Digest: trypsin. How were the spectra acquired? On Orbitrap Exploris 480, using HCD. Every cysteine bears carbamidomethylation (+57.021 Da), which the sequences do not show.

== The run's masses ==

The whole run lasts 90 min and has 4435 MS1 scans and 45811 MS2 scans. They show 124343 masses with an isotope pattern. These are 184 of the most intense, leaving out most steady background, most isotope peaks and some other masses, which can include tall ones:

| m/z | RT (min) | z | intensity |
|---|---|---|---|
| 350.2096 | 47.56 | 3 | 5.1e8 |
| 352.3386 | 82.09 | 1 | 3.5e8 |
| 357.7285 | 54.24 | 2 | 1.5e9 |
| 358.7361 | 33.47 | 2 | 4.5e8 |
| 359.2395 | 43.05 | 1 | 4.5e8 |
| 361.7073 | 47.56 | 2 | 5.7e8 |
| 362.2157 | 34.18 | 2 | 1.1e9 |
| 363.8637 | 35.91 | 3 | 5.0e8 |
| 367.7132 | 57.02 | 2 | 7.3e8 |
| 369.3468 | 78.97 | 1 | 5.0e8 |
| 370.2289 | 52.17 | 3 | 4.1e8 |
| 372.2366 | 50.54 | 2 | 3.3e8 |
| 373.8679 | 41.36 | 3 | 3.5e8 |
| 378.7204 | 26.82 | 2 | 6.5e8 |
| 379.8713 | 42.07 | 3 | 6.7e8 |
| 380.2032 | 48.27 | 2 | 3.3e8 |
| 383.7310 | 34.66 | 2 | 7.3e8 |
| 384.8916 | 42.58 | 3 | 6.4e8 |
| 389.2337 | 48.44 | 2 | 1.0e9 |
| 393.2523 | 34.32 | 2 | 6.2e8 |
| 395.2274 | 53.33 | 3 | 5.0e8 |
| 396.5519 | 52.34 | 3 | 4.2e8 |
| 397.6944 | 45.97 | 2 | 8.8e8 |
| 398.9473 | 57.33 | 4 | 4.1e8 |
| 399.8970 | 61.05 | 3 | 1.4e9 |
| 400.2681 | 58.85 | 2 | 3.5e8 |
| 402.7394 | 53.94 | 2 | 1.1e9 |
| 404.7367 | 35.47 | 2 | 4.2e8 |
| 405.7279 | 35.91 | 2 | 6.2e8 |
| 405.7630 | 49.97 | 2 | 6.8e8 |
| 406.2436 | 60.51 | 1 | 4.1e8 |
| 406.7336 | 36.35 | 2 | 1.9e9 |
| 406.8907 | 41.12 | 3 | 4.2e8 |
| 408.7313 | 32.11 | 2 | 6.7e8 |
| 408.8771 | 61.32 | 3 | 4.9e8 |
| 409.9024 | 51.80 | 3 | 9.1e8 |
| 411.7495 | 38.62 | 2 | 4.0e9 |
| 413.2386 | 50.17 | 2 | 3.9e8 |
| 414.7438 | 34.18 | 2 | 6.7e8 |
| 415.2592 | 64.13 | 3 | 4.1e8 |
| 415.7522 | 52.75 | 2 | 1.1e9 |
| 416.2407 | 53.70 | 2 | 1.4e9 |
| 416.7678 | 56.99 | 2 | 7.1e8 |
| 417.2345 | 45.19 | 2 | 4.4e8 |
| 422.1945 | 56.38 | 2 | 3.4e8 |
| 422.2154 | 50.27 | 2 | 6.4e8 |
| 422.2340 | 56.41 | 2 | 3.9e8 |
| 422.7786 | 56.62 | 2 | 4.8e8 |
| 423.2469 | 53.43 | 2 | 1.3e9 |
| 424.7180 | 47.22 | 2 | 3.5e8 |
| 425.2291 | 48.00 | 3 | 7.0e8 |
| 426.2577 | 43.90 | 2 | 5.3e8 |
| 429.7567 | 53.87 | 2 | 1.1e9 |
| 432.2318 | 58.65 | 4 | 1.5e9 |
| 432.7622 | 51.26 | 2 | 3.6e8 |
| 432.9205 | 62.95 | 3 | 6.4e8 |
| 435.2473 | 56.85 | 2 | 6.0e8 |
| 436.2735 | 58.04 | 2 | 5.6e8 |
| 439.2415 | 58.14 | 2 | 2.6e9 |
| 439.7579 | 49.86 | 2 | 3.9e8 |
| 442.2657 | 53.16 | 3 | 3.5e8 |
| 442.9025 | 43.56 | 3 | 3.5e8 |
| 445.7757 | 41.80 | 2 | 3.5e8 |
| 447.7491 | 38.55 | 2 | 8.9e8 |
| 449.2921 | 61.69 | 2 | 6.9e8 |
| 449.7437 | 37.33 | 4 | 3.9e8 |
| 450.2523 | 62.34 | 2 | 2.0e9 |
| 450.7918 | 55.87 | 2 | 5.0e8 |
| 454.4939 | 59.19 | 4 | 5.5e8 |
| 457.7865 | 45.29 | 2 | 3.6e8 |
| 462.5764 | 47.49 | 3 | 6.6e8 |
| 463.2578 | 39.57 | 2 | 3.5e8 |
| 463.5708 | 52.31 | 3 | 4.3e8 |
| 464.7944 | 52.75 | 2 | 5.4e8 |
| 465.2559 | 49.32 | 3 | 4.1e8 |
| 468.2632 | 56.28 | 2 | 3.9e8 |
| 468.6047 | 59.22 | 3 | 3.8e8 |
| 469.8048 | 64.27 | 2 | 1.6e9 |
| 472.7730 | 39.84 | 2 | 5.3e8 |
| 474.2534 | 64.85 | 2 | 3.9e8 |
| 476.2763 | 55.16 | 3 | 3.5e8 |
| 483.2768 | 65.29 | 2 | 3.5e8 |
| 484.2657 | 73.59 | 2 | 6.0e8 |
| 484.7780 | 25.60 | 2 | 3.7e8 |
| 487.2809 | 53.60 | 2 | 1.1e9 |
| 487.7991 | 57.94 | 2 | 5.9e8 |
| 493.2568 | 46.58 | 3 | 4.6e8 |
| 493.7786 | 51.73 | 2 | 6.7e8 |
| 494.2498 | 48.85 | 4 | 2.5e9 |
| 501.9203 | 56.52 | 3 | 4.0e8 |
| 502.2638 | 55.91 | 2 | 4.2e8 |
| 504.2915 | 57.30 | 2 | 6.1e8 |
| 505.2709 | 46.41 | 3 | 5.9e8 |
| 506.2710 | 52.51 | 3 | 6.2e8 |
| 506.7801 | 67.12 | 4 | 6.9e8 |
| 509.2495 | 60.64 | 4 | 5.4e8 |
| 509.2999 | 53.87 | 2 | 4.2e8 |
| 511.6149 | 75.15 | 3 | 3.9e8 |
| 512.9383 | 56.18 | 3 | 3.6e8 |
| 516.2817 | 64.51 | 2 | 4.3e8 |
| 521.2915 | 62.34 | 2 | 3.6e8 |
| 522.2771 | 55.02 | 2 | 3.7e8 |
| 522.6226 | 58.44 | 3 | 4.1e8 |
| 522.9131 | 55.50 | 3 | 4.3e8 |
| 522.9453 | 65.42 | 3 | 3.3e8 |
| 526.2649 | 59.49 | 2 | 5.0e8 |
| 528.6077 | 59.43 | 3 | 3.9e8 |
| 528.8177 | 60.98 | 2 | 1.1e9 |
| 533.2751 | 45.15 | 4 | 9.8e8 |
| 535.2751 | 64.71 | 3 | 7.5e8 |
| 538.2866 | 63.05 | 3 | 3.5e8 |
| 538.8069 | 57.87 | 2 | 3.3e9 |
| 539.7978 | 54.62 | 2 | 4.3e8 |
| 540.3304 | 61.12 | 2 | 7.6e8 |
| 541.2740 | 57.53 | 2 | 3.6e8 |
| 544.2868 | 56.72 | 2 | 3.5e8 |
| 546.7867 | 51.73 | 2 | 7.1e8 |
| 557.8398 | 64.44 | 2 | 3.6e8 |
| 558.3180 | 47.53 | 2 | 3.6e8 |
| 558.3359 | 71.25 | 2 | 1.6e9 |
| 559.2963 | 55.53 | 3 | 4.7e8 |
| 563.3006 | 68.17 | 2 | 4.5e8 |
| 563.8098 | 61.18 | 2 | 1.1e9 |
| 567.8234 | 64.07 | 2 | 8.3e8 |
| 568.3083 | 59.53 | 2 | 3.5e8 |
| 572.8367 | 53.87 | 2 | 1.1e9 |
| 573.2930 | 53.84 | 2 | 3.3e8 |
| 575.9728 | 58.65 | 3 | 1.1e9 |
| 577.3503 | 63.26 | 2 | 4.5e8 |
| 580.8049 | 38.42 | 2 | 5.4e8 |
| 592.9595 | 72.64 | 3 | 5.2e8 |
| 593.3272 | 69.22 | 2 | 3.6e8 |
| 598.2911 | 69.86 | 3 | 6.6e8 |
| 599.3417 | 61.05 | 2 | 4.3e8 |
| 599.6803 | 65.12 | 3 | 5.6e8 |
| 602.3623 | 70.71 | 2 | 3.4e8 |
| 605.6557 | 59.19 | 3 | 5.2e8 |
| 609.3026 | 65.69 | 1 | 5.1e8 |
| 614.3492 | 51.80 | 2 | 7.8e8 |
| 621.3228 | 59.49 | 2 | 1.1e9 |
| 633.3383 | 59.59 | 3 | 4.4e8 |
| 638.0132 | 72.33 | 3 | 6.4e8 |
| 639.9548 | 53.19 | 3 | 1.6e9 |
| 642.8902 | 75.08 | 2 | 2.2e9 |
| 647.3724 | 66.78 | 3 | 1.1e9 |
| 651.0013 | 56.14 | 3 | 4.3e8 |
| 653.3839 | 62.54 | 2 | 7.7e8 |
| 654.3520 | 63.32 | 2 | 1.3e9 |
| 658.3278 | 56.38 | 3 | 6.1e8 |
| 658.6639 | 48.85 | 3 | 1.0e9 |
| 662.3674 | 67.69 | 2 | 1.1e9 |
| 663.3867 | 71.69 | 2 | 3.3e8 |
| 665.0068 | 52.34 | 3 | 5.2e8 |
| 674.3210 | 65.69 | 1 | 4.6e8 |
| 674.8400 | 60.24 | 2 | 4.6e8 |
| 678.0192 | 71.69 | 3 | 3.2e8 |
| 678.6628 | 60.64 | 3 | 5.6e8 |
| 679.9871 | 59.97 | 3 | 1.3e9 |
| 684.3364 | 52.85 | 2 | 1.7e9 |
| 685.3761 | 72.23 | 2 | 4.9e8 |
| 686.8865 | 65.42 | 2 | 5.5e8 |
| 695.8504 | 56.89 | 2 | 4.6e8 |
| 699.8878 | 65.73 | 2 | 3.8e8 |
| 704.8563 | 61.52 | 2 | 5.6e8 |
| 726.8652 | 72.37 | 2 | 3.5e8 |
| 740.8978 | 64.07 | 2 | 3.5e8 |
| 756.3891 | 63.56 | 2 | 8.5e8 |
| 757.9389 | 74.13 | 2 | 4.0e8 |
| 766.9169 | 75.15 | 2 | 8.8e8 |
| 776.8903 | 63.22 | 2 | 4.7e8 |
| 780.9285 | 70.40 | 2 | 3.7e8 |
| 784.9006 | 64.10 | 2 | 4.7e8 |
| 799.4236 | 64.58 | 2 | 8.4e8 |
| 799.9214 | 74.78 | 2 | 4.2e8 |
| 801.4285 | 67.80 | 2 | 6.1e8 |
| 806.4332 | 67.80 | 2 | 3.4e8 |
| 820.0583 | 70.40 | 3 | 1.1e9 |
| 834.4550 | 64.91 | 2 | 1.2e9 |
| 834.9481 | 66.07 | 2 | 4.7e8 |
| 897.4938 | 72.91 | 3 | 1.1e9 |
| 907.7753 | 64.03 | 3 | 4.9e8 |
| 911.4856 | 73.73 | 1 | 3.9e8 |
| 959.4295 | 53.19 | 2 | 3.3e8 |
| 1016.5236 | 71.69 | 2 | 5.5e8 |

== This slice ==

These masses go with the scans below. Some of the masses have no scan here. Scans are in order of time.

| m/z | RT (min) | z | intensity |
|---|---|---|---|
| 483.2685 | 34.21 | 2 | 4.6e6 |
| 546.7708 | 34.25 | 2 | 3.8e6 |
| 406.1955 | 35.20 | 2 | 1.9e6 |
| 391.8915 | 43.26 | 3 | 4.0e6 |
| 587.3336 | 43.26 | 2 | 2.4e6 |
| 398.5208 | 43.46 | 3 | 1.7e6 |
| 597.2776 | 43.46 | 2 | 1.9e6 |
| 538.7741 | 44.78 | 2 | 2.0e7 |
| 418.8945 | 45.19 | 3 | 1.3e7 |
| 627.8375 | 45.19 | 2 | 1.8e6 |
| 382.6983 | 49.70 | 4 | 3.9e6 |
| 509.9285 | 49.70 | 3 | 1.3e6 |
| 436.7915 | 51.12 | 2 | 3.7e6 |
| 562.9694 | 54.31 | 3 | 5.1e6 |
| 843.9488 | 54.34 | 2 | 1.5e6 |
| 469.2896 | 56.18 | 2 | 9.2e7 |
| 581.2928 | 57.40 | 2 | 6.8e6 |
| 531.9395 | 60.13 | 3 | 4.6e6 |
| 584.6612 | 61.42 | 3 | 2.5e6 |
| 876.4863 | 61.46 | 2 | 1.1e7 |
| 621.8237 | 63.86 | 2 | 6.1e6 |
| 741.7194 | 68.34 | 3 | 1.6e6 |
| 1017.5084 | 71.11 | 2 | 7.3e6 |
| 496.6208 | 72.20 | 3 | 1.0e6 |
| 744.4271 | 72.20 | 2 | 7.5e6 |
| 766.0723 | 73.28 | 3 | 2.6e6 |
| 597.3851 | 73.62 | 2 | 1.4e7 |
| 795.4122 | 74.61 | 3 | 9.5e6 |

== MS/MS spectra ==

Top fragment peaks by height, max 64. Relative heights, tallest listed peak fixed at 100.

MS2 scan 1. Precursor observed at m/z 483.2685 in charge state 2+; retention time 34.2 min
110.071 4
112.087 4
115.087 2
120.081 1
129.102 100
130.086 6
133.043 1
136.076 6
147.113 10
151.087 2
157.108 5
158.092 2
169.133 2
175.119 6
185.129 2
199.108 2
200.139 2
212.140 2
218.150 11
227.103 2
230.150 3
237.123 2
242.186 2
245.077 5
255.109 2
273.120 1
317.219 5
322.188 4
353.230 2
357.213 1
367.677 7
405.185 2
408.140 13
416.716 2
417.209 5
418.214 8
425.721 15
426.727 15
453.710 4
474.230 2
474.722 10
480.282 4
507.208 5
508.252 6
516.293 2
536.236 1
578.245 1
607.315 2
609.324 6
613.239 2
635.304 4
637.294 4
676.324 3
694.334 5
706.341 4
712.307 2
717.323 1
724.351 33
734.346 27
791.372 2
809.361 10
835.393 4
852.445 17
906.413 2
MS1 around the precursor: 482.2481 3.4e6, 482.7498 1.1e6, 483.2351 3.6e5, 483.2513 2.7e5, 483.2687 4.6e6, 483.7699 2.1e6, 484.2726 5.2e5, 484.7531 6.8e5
Fragment annotation: 129.102 = y1-H2O, 130.086 = y1-NH3, 136.076 = Imm-Y, 147.113 = y1, 200.139 = y2-H2O, 218.150 = y2, 242.186 = b2, 317.219 = y3, 357.213 = b3, 408.140 = int DEY, 418.214 = y7-NH3++, 426.727 = y7++, 480.282 = y4, 507.208 = int DEYV, 536.236 = int KDEY, 609.324 = y5, 706.341 = y6-H2O, 724.351 = y6, 852.445 = y7
Candidate: IKDEYVAK
Match confidence: almost certain

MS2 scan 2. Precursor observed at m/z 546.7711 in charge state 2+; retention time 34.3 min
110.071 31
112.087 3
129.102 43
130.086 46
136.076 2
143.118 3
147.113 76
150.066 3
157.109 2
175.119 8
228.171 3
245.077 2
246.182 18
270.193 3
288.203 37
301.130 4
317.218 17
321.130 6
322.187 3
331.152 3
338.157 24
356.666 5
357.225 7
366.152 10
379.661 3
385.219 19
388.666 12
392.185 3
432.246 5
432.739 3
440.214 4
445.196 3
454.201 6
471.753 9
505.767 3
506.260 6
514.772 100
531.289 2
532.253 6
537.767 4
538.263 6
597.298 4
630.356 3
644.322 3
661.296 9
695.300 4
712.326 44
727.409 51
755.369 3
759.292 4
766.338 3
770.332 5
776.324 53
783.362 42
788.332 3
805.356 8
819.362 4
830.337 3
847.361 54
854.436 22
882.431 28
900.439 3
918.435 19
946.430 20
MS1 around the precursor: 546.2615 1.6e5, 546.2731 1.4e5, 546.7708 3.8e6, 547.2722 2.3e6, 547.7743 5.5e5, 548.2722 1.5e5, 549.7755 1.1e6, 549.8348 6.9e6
Fragment annotation: 112.087 = Imm-R-NH3, 129.102 = y1-H2O, 130.086 = y1-NH3, 147.113 = y1, 228.171 = y2-H2O, 245.077 = int ED, 246.182 = y2, 270.193 = b2, 317.218 = y3, 331.152 = b5++, 357.225 = a3, 379.661 = b6-H2O++, 385.219 = b3, 388.666 = b6++, 432.246 = y4, 514.772 = parent-CH4SO++, 532.253 = b4, 537.767 = parent-H2O++, 538.263 = parent-NH3++, 597.298 = b5-CH4SO, 644.322 = y6-CH4SO, 661.296 = b5, 712.326 = b6-CH4SO, 759.292 = b6-NH3, 776.324 = b6, 783.362 = b7-CH4SO, 819.362 = a7, 830.337 = b7-NH3, 847.361 = b7, 882.431 = b8-CH4SO, 918.435 = a8, 946.430 = b8
Candidate: RLDM(ox)EDAVK
Match confidence: almost certain
Likely co-fragmented peptide: GGNHPVQDLR (2+, m/z 546.78): 175.119 = y1, 288.203 = y2, 366.152 = b4, 531.289 = y4, 630.356 = y5, 727.409 = y6, 805.356 = b8

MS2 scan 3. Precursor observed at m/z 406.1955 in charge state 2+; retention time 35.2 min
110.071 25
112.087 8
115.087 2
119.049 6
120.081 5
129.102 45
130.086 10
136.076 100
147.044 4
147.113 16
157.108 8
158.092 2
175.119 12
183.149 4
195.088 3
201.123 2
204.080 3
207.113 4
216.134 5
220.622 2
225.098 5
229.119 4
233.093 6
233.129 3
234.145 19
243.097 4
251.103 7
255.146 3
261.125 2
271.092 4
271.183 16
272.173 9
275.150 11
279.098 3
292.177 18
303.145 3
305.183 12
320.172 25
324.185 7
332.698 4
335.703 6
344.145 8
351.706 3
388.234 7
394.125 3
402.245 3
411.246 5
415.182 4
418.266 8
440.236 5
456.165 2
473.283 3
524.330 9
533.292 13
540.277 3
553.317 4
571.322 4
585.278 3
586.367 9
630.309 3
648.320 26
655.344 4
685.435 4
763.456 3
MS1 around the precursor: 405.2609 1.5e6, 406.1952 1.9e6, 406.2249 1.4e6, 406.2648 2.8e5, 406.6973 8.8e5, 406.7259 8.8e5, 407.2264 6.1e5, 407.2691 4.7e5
Fragment annotation: 129.102 = y1-H2O, 130.086 = y1-NH3, 136.076 = Imm-Y, 147.113 = y1, 201.123 = y4-NH3++, 216.134 = y2-H2O, 234.145 = y2, 251.103 = a2, 279.098 = b2, 305.183 = y3, 344.145 = int DDL, 394.125 = b3, 415.182 = int DDLA, 418.266 = y4, 533.292 = y5, 630.309 = y6-H2O, 648.320 = y6
Candidate: YDDLASK
Match confidence: almost certain

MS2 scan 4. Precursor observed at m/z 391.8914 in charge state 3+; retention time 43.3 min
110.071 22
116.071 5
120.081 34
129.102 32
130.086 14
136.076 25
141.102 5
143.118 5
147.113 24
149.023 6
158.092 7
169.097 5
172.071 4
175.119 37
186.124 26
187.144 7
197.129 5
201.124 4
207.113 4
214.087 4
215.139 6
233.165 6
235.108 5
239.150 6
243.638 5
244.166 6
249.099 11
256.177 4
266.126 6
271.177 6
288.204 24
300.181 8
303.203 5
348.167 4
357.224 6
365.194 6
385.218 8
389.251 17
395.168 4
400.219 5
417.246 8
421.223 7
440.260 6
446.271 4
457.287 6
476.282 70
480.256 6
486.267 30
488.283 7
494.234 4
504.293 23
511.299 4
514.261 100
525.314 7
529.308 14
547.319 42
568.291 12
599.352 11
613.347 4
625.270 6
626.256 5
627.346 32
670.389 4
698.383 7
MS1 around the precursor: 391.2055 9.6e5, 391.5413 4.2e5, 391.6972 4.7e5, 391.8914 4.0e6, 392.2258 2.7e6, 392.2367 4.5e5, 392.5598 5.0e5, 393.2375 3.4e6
Fragment annotation: 120.081 = b2-NH3++, 158.092 = y1-NH3, 175.119 = y1, 186.124 = y3-H2O++, 187.144 = int TL-CO, 197.129 = int TL-H2O, 215.139 = int TL, 239.150 = b2-NH3, 256.177 = b2, 271.177 = y2-NH3, 288.204 = y2, 357.224 = a3, 385.218 = b3, 389.251 = y3, 476.282 = y4, 486.267 = a4, 514.261 = b4, 529.308 = y5-H2O, 547.319 = y5, 599.352 = a5, 627.346 = b5, 670.389 = a6, 698.383 = b6
Candidate: VREEIASTLR
Match confidence: almost certain

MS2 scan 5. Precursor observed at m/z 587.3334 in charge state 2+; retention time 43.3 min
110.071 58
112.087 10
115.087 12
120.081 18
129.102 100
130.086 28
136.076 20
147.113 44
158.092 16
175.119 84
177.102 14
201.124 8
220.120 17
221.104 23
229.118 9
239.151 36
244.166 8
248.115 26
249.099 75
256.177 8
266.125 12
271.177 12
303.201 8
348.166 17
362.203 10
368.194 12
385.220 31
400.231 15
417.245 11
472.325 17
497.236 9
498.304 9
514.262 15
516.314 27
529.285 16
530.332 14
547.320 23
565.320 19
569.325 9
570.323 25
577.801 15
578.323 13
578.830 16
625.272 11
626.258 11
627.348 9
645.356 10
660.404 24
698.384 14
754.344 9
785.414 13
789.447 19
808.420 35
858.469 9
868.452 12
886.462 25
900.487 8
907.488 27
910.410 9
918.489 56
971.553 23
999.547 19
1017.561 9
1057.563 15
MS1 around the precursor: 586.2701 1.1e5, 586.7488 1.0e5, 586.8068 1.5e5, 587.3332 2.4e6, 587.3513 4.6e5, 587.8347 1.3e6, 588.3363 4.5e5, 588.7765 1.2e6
Same neutral mass as scan 4, in a different charge state and at about the same time. Recurring here: that scan's b2, b3, b4, b5, b6, y1 and y5.
Fragment annotation: 112.087 = Imm-R-NH3, 158.092 = y1-NH3, 175.119 = y1, 239.151 = b2-NH3, 256.177 = b2, 271.177 = y2-NH3, 368.194 = b3-NH3, 385.220 = b3, 497.236 = b4-NH3, 514.262 = b4, 529.285 = y9-NH3++, 547.320 = y5, 578.323 = parent-H2O++, 578.830 = parent-H2O++ iso1, 627.348 = b5, 660.404 = y6, 698.384 = b6, 785.414 = b7, 789.447 = y7, 858.469 = a8, 868.452 = b8-H2O, 886.462 = b8, 900.487 = y8-H2O, 918.489 = y8, 971.553 = a9, 999.547 = b9, 1057.563 = y9-NH3
Candidate: VREEIASTLR
Match confidence: almost certain

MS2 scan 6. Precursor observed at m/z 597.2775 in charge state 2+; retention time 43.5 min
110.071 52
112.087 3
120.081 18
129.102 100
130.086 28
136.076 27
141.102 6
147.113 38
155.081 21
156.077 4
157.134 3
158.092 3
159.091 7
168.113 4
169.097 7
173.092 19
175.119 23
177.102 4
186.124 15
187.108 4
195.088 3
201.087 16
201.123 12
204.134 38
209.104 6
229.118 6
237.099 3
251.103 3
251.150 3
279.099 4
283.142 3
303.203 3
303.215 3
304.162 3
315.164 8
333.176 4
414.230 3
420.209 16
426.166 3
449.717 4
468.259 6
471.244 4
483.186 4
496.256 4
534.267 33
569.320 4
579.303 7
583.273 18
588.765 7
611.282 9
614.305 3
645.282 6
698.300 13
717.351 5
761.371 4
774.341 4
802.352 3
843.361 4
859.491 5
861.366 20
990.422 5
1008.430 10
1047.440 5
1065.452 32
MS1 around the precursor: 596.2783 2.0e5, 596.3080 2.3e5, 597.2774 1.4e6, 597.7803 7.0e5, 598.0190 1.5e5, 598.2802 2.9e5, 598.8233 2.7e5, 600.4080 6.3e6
Fragment annotation: 120.081 = Imm-F, 129.102 = y1-H2O, 130.086 = y1-NH3, 136.076 = Imm-Y, 147.113 = y1, 168.113 = b2-H2O, 169.097 = b2-NH3, 186.124 = b2, 187.108 = y2-NH3, 204.134 = y2, 251.103 = int YS, 279.099 = int YD, 315.164 = y3-H2O, 333.176 = y3, 420.209 = y4, 426.166 = int FYD, 468.259 = a4, 483.186 = int GFYD, 496.256 = b4, 583.273 = y5, 588.765 = parent-NH3++, 611.282 = b5, 698.300 = y6, 774.341 = b6, 843.361 = b7-H2O, 990.422 = b8, 1008.430 = y8, 1047.440 = b9, 1065.452 = y9
Candidate: KGFYDYSEGK
Match confidence: almost certain

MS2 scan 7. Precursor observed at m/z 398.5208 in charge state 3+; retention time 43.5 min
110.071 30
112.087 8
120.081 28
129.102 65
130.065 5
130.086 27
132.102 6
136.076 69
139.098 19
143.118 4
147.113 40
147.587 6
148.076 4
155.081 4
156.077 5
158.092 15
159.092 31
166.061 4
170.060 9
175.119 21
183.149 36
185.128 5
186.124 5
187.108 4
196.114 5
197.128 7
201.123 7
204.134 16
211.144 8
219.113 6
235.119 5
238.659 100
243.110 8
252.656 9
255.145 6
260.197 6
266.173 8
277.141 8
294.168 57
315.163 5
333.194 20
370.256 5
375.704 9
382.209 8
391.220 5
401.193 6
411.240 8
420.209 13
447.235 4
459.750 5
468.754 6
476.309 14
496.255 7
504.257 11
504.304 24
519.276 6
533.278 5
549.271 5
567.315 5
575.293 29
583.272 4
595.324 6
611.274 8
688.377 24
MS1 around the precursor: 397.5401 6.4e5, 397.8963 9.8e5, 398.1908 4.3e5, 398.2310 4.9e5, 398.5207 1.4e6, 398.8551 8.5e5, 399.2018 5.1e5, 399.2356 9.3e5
Same neutral mass as scan 6, in a different charge state and at about the same time. Recurring here: scan 6's b2, b4, y1, y2, y4 and y5.
Fragment annotation: 120.081 = Imm-F, 129.102 = y1-H2O, 130.086 = y1-NH3, 136.076 = Imm-Y, 147.113 = y1, 158.092 = b3-H2O++, 186.124 = b2, 187.108 = y2-NH3, 204.134 = y2, 315.163 = y3-H2O, 333.194 = b3, 420.209 = y4, 496.255 = b4, 583.272 = y5
Candidate: KGFYDYSEGK
Match confidence: almost certain
Likely co-fragmented peptide: RHPIIAGNWK (3+, m/z 397.90): 294.168 = b2, 391.220 = b3, 447.235 = y3, 504.257 = y4, 504.304 = b4, 575.293 = y5, 688.377 = y6

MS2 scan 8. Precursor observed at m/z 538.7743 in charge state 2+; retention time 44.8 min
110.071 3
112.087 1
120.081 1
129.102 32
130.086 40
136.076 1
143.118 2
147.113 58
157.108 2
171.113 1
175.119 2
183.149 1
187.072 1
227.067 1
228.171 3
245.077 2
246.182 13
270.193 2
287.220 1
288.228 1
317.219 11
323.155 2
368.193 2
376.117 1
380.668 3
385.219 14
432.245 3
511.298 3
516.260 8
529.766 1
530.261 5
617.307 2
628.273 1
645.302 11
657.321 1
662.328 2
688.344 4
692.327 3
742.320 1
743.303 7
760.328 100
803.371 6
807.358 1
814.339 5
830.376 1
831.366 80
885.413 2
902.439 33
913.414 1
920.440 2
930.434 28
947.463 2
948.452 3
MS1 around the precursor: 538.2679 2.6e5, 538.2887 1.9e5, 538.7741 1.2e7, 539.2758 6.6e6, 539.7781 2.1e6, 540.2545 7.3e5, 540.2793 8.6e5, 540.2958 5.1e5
Compared with scan 2, this peptide measures about 15.99 Da lighter. The peaks in common include scan 2's b2, b3, y1, y2, y3 and y4. Shifted by that mass, divided by the ion's charge: scan 2's b4 to 516.260, b5 to 645.302, b5++ to 323.155, b6 to 760.328, b6++ to 380.668.
Fragment annotation: 112.087 = Imm-R-NH3, 129.102 = y1-H2O, 130.086 = y1-NH3, 143.118 = int AV-CO, 147.113 = y1, 171.113 = int AV, 187.072 = int DA, 227.067 = int ED-H2O, 228.171 = y2-H2O, 245.077 = int ED, 246.182 = y2, 270.193 = b2, 317.219 = y3, 323.155 = b5++, 368.193 = b3-NH3, 376.117 = int DME, 380.668 = b6++, 385.219 = b3, 432.245 = y4, 516.260 = b4, 529.766 = parent-H2O++, 530.261 = parent-NH3++, 617.307 = a5, 628.273 = b5-NH3, 645.302 = b5, 692.327 = y6, 742.320 = b6-H2O, 743.303 = b6-NH3, 760.328 = b6, 803.371 = a7, 807.358 = y7, 814.339 = b7-NH3, 831.366 = b7, 902.439 = a8, 913.414 = b8-NH3, 920.440 = y8, 930.434 = b8
Candidate: RLDMEDAVK
Match confidence: almost certain

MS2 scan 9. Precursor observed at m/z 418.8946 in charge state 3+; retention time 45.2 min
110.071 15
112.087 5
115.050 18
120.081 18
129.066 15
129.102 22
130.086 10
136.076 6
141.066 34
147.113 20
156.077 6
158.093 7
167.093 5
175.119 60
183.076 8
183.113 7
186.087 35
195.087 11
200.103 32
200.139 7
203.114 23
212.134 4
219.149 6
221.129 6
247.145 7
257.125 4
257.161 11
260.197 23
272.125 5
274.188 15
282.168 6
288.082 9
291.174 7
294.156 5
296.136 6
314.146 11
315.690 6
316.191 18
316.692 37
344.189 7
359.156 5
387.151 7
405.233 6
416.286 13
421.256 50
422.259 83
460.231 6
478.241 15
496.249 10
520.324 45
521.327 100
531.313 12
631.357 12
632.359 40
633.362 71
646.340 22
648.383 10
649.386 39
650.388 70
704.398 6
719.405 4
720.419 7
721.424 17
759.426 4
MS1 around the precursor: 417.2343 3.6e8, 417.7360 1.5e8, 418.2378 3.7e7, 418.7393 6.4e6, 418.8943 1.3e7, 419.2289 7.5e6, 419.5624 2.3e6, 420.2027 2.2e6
Fragment annotation: 110.071 = Imm-H, 129.102 = a2, 130.086 = y1-NH3, 147.113 = y1, 260.197 = y2, 294.156 = b3, 416.286 = y4, 478.241 = b5-H2O, 496.249 = b5, 531.313 = y5, 646.340 = y6, 759.426 = y7
Candidate: VGHTTLDDGVIK
Match confidence: highly likely

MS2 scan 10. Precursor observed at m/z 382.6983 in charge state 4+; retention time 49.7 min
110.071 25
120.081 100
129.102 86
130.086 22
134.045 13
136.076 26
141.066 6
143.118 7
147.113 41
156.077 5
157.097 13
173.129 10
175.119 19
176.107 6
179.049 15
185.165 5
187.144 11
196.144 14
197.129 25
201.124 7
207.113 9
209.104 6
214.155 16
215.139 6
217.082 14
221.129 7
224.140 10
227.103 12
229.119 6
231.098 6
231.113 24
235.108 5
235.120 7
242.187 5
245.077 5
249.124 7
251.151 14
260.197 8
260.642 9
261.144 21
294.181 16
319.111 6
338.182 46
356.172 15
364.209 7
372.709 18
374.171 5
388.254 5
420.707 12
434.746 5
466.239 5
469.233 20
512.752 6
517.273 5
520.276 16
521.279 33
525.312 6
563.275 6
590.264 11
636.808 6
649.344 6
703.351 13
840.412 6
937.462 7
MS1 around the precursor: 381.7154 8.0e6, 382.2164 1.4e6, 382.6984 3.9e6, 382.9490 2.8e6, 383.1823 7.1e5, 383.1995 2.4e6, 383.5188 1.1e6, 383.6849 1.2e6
Fragment annotation: 110.071 = Imm-H, 120.081 = Imm-F, 129.102 = a2, 136.076 = Imm-Y, 157.097 = b2, 175.119 = y1, 221.129 = int FT-CO, 231.113 = int FT-H2O, 235.120 = y5+++, 249.124 = int FT, 251.151 = int HL, 338.182 = y2, 420.707 = y6++, 469.233 = y7++, 512.752 = y8++, 563.275 = y9++, 590.264 = y4, 636.808 = y10++, 703.351 = y5, 840.412 = y6, 937.462 = y7
Candidate: VGVFTSPHLHDYR
Match confidence: almost certain

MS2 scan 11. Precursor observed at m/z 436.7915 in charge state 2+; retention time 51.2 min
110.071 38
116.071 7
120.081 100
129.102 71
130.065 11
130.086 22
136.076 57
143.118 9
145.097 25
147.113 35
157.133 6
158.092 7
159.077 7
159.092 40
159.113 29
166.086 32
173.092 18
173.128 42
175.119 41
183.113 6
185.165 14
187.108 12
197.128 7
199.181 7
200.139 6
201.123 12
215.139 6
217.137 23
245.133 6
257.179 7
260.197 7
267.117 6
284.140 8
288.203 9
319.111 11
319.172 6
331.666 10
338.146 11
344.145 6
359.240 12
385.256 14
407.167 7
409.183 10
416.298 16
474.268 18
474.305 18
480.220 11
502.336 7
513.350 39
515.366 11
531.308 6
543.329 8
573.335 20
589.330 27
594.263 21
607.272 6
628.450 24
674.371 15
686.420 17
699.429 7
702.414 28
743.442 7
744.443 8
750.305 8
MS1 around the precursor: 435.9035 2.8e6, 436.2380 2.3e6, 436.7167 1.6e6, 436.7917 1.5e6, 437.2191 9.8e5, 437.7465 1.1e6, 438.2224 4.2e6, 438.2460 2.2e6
Fragment annotation: 158.092 = y1-NH3, 175.119 = y1, 217.137 = a2, 245.133 = b2, 416.298 = y3, 515.366 = y4, 628.450 = y5
Candidate: MIIVLKR
Match confidence: about even

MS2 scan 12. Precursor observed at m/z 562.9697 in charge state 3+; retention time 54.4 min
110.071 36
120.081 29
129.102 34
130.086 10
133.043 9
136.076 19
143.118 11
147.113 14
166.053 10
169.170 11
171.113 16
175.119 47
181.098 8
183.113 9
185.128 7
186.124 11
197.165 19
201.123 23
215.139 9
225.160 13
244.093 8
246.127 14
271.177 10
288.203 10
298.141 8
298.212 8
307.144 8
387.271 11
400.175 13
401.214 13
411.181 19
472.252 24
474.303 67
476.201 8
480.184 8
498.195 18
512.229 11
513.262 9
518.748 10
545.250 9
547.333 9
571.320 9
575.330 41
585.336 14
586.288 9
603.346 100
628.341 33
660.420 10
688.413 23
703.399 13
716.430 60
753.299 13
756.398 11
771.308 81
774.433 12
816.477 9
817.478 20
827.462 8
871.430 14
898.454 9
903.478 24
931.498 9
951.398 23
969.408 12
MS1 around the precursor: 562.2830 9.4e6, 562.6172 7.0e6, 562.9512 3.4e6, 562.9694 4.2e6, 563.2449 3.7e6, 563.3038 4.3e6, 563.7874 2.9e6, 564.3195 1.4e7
Fragment annotation: 120.081 = Imm-F, 175.119 = y1, 298.141 = int APE, 401.214 = y3, 472.252 = y4, 547.333 = a5, 571.320 = y5, 575.330 = b5, 628.341 = y6, 660.420 = a6, 688.413 = b6, 756.398 = y7, 816.477 = b7, 871.430 = y8, 931.498 = b8
Candidate: RAISFLQDQGVAPER
Match confidence: almost certain

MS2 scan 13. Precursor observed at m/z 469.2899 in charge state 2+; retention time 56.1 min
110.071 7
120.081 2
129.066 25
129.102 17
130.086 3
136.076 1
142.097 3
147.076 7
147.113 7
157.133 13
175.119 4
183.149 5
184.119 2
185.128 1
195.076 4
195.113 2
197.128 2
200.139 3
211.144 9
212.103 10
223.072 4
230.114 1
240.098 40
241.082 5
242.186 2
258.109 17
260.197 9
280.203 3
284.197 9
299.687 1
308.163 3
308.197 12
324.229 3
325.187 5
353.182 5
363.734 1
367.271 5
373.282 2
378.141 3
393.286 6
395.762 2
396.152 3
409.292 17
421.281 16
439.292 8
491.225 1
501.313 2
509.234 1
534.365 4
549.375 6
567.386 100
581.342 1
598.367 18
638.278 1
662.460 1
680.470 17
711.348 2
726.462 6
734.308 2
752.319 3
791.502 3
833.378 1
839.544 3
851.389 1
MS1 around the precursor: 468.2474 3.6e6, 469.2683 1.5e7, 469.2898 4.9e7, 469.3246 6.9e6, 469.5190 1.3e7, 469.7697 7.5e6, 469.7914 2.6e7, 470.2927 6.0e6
Fragment annotation: 129.102 = y1-H2O, 130.086 = y1-NH3, 147.113 = y1, 183.149 = int LP-CO, 195.113 = int PP, 211.144 = int LP, 230.114 = a2, 240.098 = b2-H2O, 241.082 = b2-NH3, 242.186 = y2-H2O, 258.109 = b2, 260.197 = y2, 284.197 = y5++, 308.197 = int LPP, 324.229 = int PII, 353.182 = b3-H2O, 373.282 = y3, 421.281 = int LPPI, 567.386 = y5, 680.470 = y6, 791.502 = y7-NH3
Candidate: EQLPPIIK
Match confidence: almost certain

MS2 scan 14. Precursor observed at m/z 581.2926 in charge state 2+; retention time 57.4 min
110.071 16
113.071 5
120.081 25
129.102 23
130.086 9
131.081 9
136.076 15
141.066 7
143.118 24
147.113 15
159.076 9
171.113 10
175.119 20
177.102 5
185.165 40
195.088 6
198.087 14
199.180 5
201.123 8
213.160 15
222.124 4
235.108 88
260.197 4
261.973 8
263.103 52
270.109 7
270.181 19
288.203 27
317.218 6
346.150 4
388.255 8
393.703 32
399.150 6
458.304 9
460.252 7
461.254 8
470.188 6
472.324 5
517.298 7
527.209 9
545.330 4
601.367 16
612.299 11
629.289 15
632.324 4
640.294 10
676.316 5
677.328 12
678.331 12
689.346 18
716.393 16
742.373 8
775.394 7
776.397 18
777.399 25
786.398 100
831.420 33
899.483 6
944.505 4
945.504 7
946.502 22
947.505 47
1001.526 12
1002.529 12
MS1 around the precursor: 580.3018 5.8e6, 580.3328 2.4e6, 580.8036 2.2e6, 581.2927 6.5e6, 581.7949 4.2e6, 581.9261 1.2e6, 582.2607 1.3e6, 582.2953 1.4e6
Fragment annotation: 120.081 = Imm-F, 129.102 = y1-H2O, 130.086 = y1-NH3, 147.113 = y1, 235.108 = a2, 260.197 = y2, 263.103 = b2, 270.109 = int PGD, 317.218 = y3, 388.255 = y4, 393.703 = y8++, 399.150 = int PGDE, 470.188 = int PGDEA, 517.298 = y5, 527.209 = int PGDEAG, 632.324 = y6, 689.346 = y7, 786.398 = y8, 899.483 = y9
Candidate: DFLPGDEAGIK
Match confidence: almost certain

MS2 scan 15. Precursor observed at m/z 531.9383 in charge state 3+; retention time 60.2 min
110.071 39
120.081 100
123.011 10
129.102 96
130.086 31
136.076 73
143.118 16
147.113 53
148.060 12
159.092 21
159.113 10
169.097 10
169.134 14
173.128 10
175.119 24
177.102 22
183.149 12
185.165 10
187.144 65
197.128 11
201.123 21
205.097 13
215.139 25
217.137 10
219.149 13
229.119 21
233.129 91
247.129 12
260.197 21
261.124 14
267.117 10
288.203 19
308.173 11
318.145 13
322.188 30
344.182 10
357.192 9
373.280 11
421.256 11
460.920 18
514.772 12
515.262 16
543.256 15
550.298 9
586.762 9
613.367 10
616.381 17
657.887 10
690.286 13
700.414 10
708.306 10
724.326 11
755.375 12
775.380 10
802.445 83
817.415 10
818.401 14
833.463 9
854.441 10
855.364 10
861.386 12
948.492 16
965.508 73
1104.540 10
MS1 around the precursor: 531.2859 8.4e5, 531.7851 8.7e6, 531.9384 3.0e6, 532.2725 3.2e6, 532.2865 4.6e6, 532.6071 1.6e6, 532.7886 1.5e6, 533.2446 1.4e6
Fragment annotation: 120.081 = Imm-F, 129.102 = y1-H2O, 130.086 = y1-NH3, 136.076 = Imm-Y, 147.113 = y1, 187.144 = a2, 197.128 = b2-H2O, 215.139 = b2, 755.375 = y6, 854.441 = y7, 1104.540 = y9
Candidate: TLGFASYVEMGYKK
Match confidence: highly likely

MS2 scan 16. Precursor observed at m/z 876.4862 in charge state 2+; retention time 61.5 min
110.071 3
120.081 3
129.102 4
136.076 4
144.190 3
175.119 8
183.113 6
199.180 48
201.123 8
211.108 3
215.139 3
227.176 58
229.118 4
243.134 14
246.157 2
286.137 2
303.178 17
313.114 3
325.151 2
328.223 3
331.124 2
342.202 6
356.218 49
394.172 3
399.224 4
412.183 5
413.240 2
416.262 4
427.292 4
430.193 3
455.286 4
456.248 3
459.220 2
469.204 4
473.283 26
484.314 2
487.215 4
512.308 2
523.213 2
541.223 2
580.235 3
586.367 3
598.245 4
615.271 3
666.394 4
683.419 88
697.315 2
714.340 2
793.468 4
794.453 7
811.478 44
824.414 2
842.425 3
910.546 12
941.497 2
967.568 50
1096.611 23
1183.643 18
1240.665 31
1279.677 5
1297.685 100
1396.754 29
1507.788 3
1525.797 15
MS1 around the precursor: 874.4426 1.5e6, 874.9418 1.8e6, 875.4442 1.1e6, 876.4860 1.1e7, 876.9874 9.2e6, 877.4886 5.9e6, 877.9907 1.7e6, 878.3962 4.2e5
Fragment annotation: 175.119 = y1, 199.180 = a2, 201.123 = int EV-CO, 211.108 = int EV-H2O, 215.139 = int LE-CO, 227.176 = b2, 229.118 = int EV, 243.134 = int LE, 246.157 = y2, 286.137 = int EVG, 303.178 = y3, 328.223 = a3, 331.124 = int GGSE, 342.202 = int LEV, 356.218 = b3, 399.224 = int LEVG, 416.262 = y4, 427.292 = a4, 455.286 = b4, 473.283 = y5, 484.314 = a5, 512.308 = b5, 586.367 = y6, 666.394 = y7-NH3, 683.419 = y7, 794.453 = y8-NH3, 811.478 = y8, 824.414 = b9-H2O, 842.425 = b9, 910.546 = y9, 941.497 = b10, 967.568 = y10, 1096.611 = y11, 1183.643 = y12, 1240.665 = y13, 1297.685 = y14, 1396.754 = y15, 1507.788 = y16-H2O, 1525.797 = y16
Candidate: ILEVGGSEGVQPIGLGAR
Match confidence: almost certain

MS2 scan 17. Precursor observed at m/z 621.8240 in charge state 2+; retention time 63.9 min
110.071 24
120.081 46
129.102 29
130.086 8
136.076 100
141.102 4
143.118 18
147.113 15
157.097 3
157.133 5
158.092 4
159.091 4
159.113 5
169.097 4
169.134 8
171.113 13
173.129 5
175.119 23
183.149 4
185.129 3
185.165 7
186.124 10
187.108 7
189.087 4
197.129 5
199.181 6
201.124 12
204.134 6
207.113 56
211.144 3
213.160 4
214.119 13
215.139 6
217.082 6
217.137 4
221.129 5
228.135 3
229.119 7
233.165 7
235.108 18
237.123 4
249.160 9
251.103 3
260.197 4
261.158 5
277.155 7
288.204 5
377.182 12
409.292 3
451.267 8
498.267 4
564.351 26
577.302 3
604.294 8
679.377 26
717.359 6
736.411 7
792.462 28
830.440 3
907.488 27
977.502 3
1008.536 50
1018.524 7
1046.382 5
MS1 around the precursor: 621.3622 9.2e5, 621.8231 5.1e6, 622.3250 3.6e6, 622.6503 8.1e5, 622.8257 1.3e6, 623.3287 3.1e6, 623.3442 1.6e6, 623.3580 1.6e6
Fragment annotation: 136.076 = Imm-Y, 158.092 = y1-NH3, 175.119 = y1, 189.087 = int TD-CO, 201.124 = int DL-CO, 207.113 = a2, 217.082 = int TD, 229.119 = int DL, 235.108 = b2, 249.160 = int LY-CO, 277.155 = int LY, 288.204 = y2, 451.267 = y3, 564.351 = y4, 577.302 = y9-H2O++, 679.377 = y5, 792.462 = y6, 907.488 = y7, 1008.536 = y8
Candidate: AYTDLDLYLR
Match confidence: almost certain

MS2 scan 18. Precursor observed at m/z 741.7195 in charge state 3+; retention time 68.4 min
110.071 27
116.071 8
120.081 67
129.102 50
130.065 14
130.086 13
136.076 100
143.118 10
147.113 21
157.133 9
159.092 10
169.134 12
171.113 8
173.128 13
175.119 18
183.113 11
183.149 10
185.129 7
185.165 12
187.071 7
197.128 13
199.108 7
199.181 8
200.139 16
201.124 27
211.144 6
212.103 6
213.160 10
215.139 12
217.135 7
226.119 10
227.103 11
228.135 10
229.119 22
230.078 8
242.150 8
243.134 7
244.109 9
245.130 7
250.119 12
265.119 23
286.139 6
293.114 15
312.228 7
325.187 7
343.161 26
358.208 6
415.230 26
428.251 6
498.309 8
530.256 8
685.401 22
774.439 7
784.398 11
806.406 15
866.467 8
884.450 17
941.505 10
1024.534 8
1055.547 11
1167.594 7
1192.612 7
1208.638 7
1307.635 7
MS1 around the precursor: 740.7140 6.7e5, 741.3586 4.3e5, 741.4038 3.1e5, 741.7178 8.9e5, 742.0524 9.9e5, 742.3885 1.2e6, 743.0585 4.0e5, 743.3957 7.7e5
Fragment annotation: 110.071 = Imm-H, 120.081 = Imm-F, 129.102 = y1-H2O, 130.086 = y1-NH3, 147.113 = y1, 201.124 = a2, 229.119 = b2, 286.139 = int IDG, 343.161 = b3, 358.208 = y3, 415.230 = y4, 428.251 = int NITV, 530.256 = y5, 784.398 = y14++, 866.467 = y8-H2O, 884.450 = y16++, 941.505 = y9, 1055.547 = y10, 1192.612 = y11, 1307.635 = y12
Candidate: LDNITVFLDHNGLQIDGPNK
Match confidence: almost certain

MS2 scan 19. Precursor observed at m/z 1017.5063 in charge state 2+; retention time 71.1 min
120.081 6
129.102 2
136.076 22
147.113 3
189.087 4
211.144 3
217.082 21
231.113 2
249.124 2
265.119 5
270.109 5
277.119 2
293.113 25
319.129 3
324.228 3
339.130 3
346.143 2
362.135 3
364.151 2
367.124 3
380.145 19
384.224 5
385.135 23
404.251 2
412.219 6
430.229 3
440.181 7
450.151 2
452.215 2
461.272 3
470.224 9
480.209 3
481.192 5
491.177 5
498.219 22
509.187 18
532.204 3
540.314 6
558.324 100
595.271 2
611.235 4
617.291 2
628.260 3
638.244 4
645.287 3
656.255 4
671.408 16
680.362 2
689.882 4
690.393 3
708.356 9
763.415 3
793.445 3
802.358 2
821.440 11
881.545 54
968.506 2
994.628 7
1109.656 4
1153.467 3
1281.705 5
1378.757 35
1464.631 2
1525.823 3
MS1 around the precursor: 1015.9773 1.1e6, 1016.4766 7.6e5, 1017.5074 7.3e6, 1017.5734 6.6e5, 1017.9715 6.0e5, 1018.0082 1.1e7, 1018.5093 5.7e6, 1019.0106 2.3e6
Fragment annotation: 120.081 = Imm-F, 129.102 = y1-H2O, 136.076 = Imm-Y, 147.113 = y1, 189.087 = a2, 211.144 = int IP, 217.082 = b2, 249.124 = int EF-CO, 265.119 = int EY-CO, 270.109 = int PGD, 277.119 = int EF, 293.113 = int EY, 324.228 = int IPI, 362.135 = b3-H2O, 380.145 = b3, 385.135 = int PGDD, 404.251 = y4, 412.219 = int PGSGL, 440.181 = int YEF, 461.272 = y5, 481.192 = a4, 491.177 = b4-H2O, 498.219 = int PGDDI, 509.187 = b4, 540.314 = y6-H2O, 558.324 = y6, 595.271 = int PGDDIP, 628.260 = a5, 638.244 = b5-H2O, 656.255 = b5, 671.408 = y7, 689.882 = y14++, 763.415 = y15++, 881.545 = y9, 994.628 = y10, 1109.656 = y11, 1153.467 = b10, 1281.705 = y13, 1378.757 = y14, 1525.823 = y15
Candidate: SEYEFPGDDIPIIPGSGLK
Match confidence: almost certain

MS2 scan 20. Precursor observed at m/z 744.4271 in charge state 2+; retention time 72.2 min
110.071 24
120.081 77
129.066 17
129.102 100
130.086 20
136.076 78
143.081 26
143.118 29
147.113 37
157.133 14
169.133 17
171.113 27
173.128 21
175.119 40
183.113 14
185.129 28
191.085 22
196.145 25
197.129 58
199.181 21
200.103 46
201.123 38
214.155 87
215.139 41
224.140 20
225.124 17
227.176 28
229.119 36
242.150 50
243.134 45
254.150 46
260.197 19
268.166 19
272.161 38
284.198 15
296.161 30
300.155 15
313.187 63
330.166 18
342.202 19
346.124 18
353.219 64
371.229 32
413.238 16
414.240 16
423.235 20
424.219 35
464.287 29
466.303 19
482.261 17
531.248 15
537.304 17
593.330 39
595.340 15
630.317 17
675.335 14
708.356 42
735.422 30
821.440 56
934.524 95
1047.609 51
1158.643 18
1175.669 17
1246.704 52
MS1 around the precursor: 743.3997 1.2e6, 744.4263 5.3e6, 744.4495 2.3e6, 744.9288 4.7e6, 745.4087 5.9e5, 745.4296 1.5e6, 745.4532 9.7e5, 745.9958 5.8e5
Fragment annotation: 120.081 = Imm-F, 129.102 = y1-H2O, 130.086 = y1-NH3, 147.113 = y1, 157.133 = int LA-CO, 185.129 = int LA, 199.181 = int IL-CO, 200.103 = int AQ, 201.123 = int LD-CO, 214.155 = a2, 224.140 = b2-H2O, 225.124 = b2-NH3, 227.176 = int IL, 229.119 = int LD, 242.150 = b2, 260.197 = y2, 296.161 = b3-NH3, 313.187 = b3, 342.202 = int LLD, 423.235 = b4-H2O, 424.219 = b4-NH3, 464.287 = y4, 537.304 = b5-NH3, 593.330 = y5, 708.356 = y6, 735.422 = parent-H2O++, 821.440 = y7, 934.524 = y8, 1047.609 = y9, 1158.643 = y10-NH3, 1175.669 = y10, 1246.704 = y11
Candidate: QLAQILLDEGFIK
Match confidence: almost certain

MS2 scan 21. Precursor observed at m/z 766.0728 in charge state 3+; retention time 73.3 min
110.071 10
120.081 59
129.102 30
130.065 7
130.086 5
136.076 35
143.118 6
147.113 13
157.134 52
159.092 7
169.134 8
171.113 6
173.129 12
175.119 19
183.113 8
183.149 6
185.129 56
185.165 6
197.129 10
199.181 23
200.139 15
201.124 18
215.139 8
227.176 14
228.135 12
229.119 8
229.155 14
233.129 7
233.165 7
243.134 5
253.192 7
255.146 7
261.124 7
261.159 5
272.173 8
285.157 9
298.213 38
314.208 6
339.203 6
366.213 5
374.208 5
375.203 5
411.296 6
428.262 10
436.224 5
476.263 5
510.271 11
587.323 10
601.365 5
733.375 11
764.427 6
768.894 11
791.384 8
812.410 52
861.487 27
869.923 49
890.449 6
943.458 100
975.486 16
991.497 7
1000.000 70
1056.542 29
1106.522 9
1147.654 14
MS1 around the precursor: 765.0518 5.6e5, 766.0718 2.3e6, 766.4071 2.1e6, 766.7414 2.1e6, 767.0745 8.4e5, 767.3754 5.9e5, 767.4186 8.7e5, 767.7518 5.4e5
Fragment annotation: 120.081 = Imm-F, 136.076 = Imm-Y, 157.134 = a2, 169.134 = int VP-CO, 175.119 = y1, 185.129 = b2, 197.129 = int VP, 199.181 = int II-CO, 227.176 = int II, 233.165 = int LF-CO, 255.146 = y2-NH3, 261.159 = int LF, 272.173 = y2, 298.213 = b3, 411.296 = b4, 428.262 = y4, 587.323 = y10++, 733.375 = y12++, 768.894 = y13++, 812.410 = y14++, 869.923 = y15++, 943.458 = y16++, 1000.000 = y17++, 1056.542 = y18++
Candidate: AIILFDSAYEAFIREEGVPR
Match confidence: almost certain

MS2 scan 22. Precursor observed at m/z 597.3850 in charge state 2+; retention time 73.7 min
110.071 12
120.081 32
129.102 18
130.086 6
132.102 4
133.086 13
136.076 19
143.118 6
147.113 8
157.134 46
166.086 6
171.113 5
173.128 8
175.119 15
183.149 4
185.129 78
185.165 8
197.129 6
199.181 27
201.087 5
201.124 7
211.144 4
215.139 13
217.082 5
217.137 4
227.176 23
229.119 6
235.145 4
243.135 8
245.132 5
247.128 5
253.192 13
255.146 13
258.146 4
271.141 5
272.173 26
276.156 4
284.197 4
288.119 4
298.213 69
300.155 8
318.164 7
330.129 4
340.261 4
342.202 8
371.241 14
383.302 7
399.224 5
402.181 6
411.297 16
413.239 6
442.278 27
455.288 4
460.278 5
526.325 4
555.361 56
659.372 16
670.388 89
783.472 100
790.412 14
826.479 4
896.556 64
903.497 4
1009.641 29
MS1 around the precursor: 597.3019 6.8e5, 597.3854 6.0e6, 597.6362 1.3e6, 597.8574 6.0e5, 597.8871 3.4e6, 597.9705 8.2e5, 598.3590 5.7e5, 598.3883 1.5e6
Fragment annotation: 143.118 = int AV-CO, 157.134 = a2, 171.113 = int AV, 175.119 = y1, 185.129 = b2, 197.129 = int VP, 199.181 = int LL-CO, 201.124 = int ID-CO, 227.176 = int LL, 229.119 = int ID, 255.146 = y2-NH3, 272.173 = y2, 284.197 = int IAV, 298.213 = b3, 300.155 = int DIA, 340.261 = int LLL, 371.241 = y3, 383.302 = a4, 399.224 = int DIAV, 411.297 = b4, 413.239 = int IDIA, 442.278 = y4, 455.288 = int LLID, 555.361 = y5, 670.388 = y6, 783.472 = y7, 896.556 = y8, 1009.641 = y9
Candidate: ALLLIDIAVPR
Match confidence: almost certain
Likely co-fragmented peptide: ELVSEAEEIMAQAIEK (3+, m/z 597.30): 147.113 = y1, 243.135 = b2, 276.156 = y2, 342.202 = b3, 460.278 = y4, 659.372 = y6, 790.412 = y7, 903.497 = y8

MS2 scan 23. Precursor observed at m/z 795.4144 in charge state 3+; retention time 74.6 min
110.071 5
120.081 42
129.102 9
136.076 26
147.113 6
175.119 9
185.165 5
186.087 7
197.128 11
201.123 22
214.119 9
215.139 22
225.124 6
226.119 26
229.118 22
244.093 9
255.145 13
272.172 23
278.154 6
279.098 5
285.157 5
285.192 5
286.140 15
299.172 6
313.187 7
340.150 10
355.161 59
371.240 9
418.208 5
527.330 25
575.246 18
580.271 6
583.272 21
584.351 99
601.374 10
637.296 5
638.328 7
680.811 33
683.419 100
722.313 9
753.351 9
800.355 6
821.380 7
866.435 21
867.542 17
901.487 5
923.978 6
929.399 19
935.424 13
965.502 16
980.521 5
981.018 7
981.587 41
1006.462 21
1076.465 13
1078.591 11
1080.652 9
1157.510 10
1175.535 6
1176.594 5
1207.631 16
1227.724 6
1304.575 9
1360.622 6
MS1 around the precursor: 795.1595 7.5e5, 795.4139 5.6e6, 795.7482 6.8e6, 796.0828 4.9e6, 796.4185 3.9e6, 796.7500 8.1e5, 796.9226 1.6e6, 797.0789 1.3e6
Fragment annotation: 120.081 = Imm-F, 136.076 = Imm-Y, 175.119 = y1, 186.087 = int NA, 197.128 = int VP, 201.123 = a2, 214.119 = int VN, 226.119 = int PQ, 229.118 = b2, 255.145 = y2-NH3, 272.172 = y2, 285.157 = int VNA, 299.172 = int NAI, 313.187 = int VGGV, 355.161 = int EPQ, 371.240 = y3, 527.330 = y5, 575.246 = int PGAGYE, 580.271 = int PQEPGA, 583.272 = b5, 584.351 = y6, 683.419 = y7, 867.542 = y9, 901.487 = y18++, 981.587 = y10, 1080.652 = y11, 1157.510 = b11, 1227.724 = y12, 1304.575 = b12
Candidate: VEPQEPGAGYEFVNAIVGGVVPR
Match confidence: almost certain

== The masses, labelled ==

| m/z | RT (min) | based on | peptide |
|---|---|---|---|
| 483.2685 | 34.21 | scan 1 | IKDEYVAK |
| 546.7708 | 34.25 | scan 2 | RLDM(ox)EDAVK |
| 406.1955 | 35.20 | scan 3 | YDDLASK |
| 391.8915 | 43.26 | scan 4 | VREEIASTLR |
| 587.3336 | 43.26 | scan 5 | VREEIASTLR |
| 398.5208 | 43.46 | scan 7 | KGFYDYSEGK |
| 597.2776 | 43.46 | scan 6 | KGFYDYSEGK |
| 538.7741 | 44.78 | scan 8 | RLDMEDAVK |
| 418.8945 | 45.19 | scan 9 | VGHTTLDDGVIK |
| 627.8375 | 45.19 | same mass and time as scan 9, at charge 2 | VGHTTLDDGVIK |
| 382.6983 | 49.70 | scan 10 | VGVFTSPHLHDYR |
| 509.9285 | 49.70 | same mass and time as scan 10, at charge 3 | VGVFTSPHLHDYR |
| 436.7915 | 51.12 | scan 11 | MIIVLKR (uncertain) |
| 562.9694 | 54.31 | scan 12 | RAISFLQDQGVAPER |
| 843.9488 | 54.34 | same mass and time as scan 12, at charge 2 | RAISFLQDQGVAPER |
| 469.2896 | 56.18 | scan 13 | EQLPPIIK |
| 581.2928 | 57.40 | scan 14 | DFLPGDEAGIK |
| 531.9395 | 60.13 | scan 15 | TLGFASYVEMGYKK |
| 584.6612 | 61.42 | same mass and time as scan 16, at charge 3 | ILEVGGSEGVQPIGLGAR |
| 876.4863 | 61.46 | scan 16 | ILEVGGSEGVQPIGLGAR |
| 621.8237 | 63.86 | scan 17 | AYTDLDLYLR |
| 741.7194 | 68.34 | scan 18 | LDNITVFLDHNGLQIDGPNK |
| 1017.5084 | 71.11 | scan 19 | SEYEFPGDDIPIIPGSGLK |
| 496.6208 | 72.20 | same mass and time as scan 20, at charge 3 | QLAQILLDEGFIK |
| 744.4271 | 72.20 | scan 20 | QLAQILLDEGFIK |
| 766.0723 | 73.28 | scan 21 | AIILFDSAYEAFIREEGVPR |
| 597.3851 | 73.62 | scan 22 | ALLLIDIAVPR |
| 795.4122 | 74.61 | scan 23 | VEPQEPGAGYEFVNAIVGGVVPR |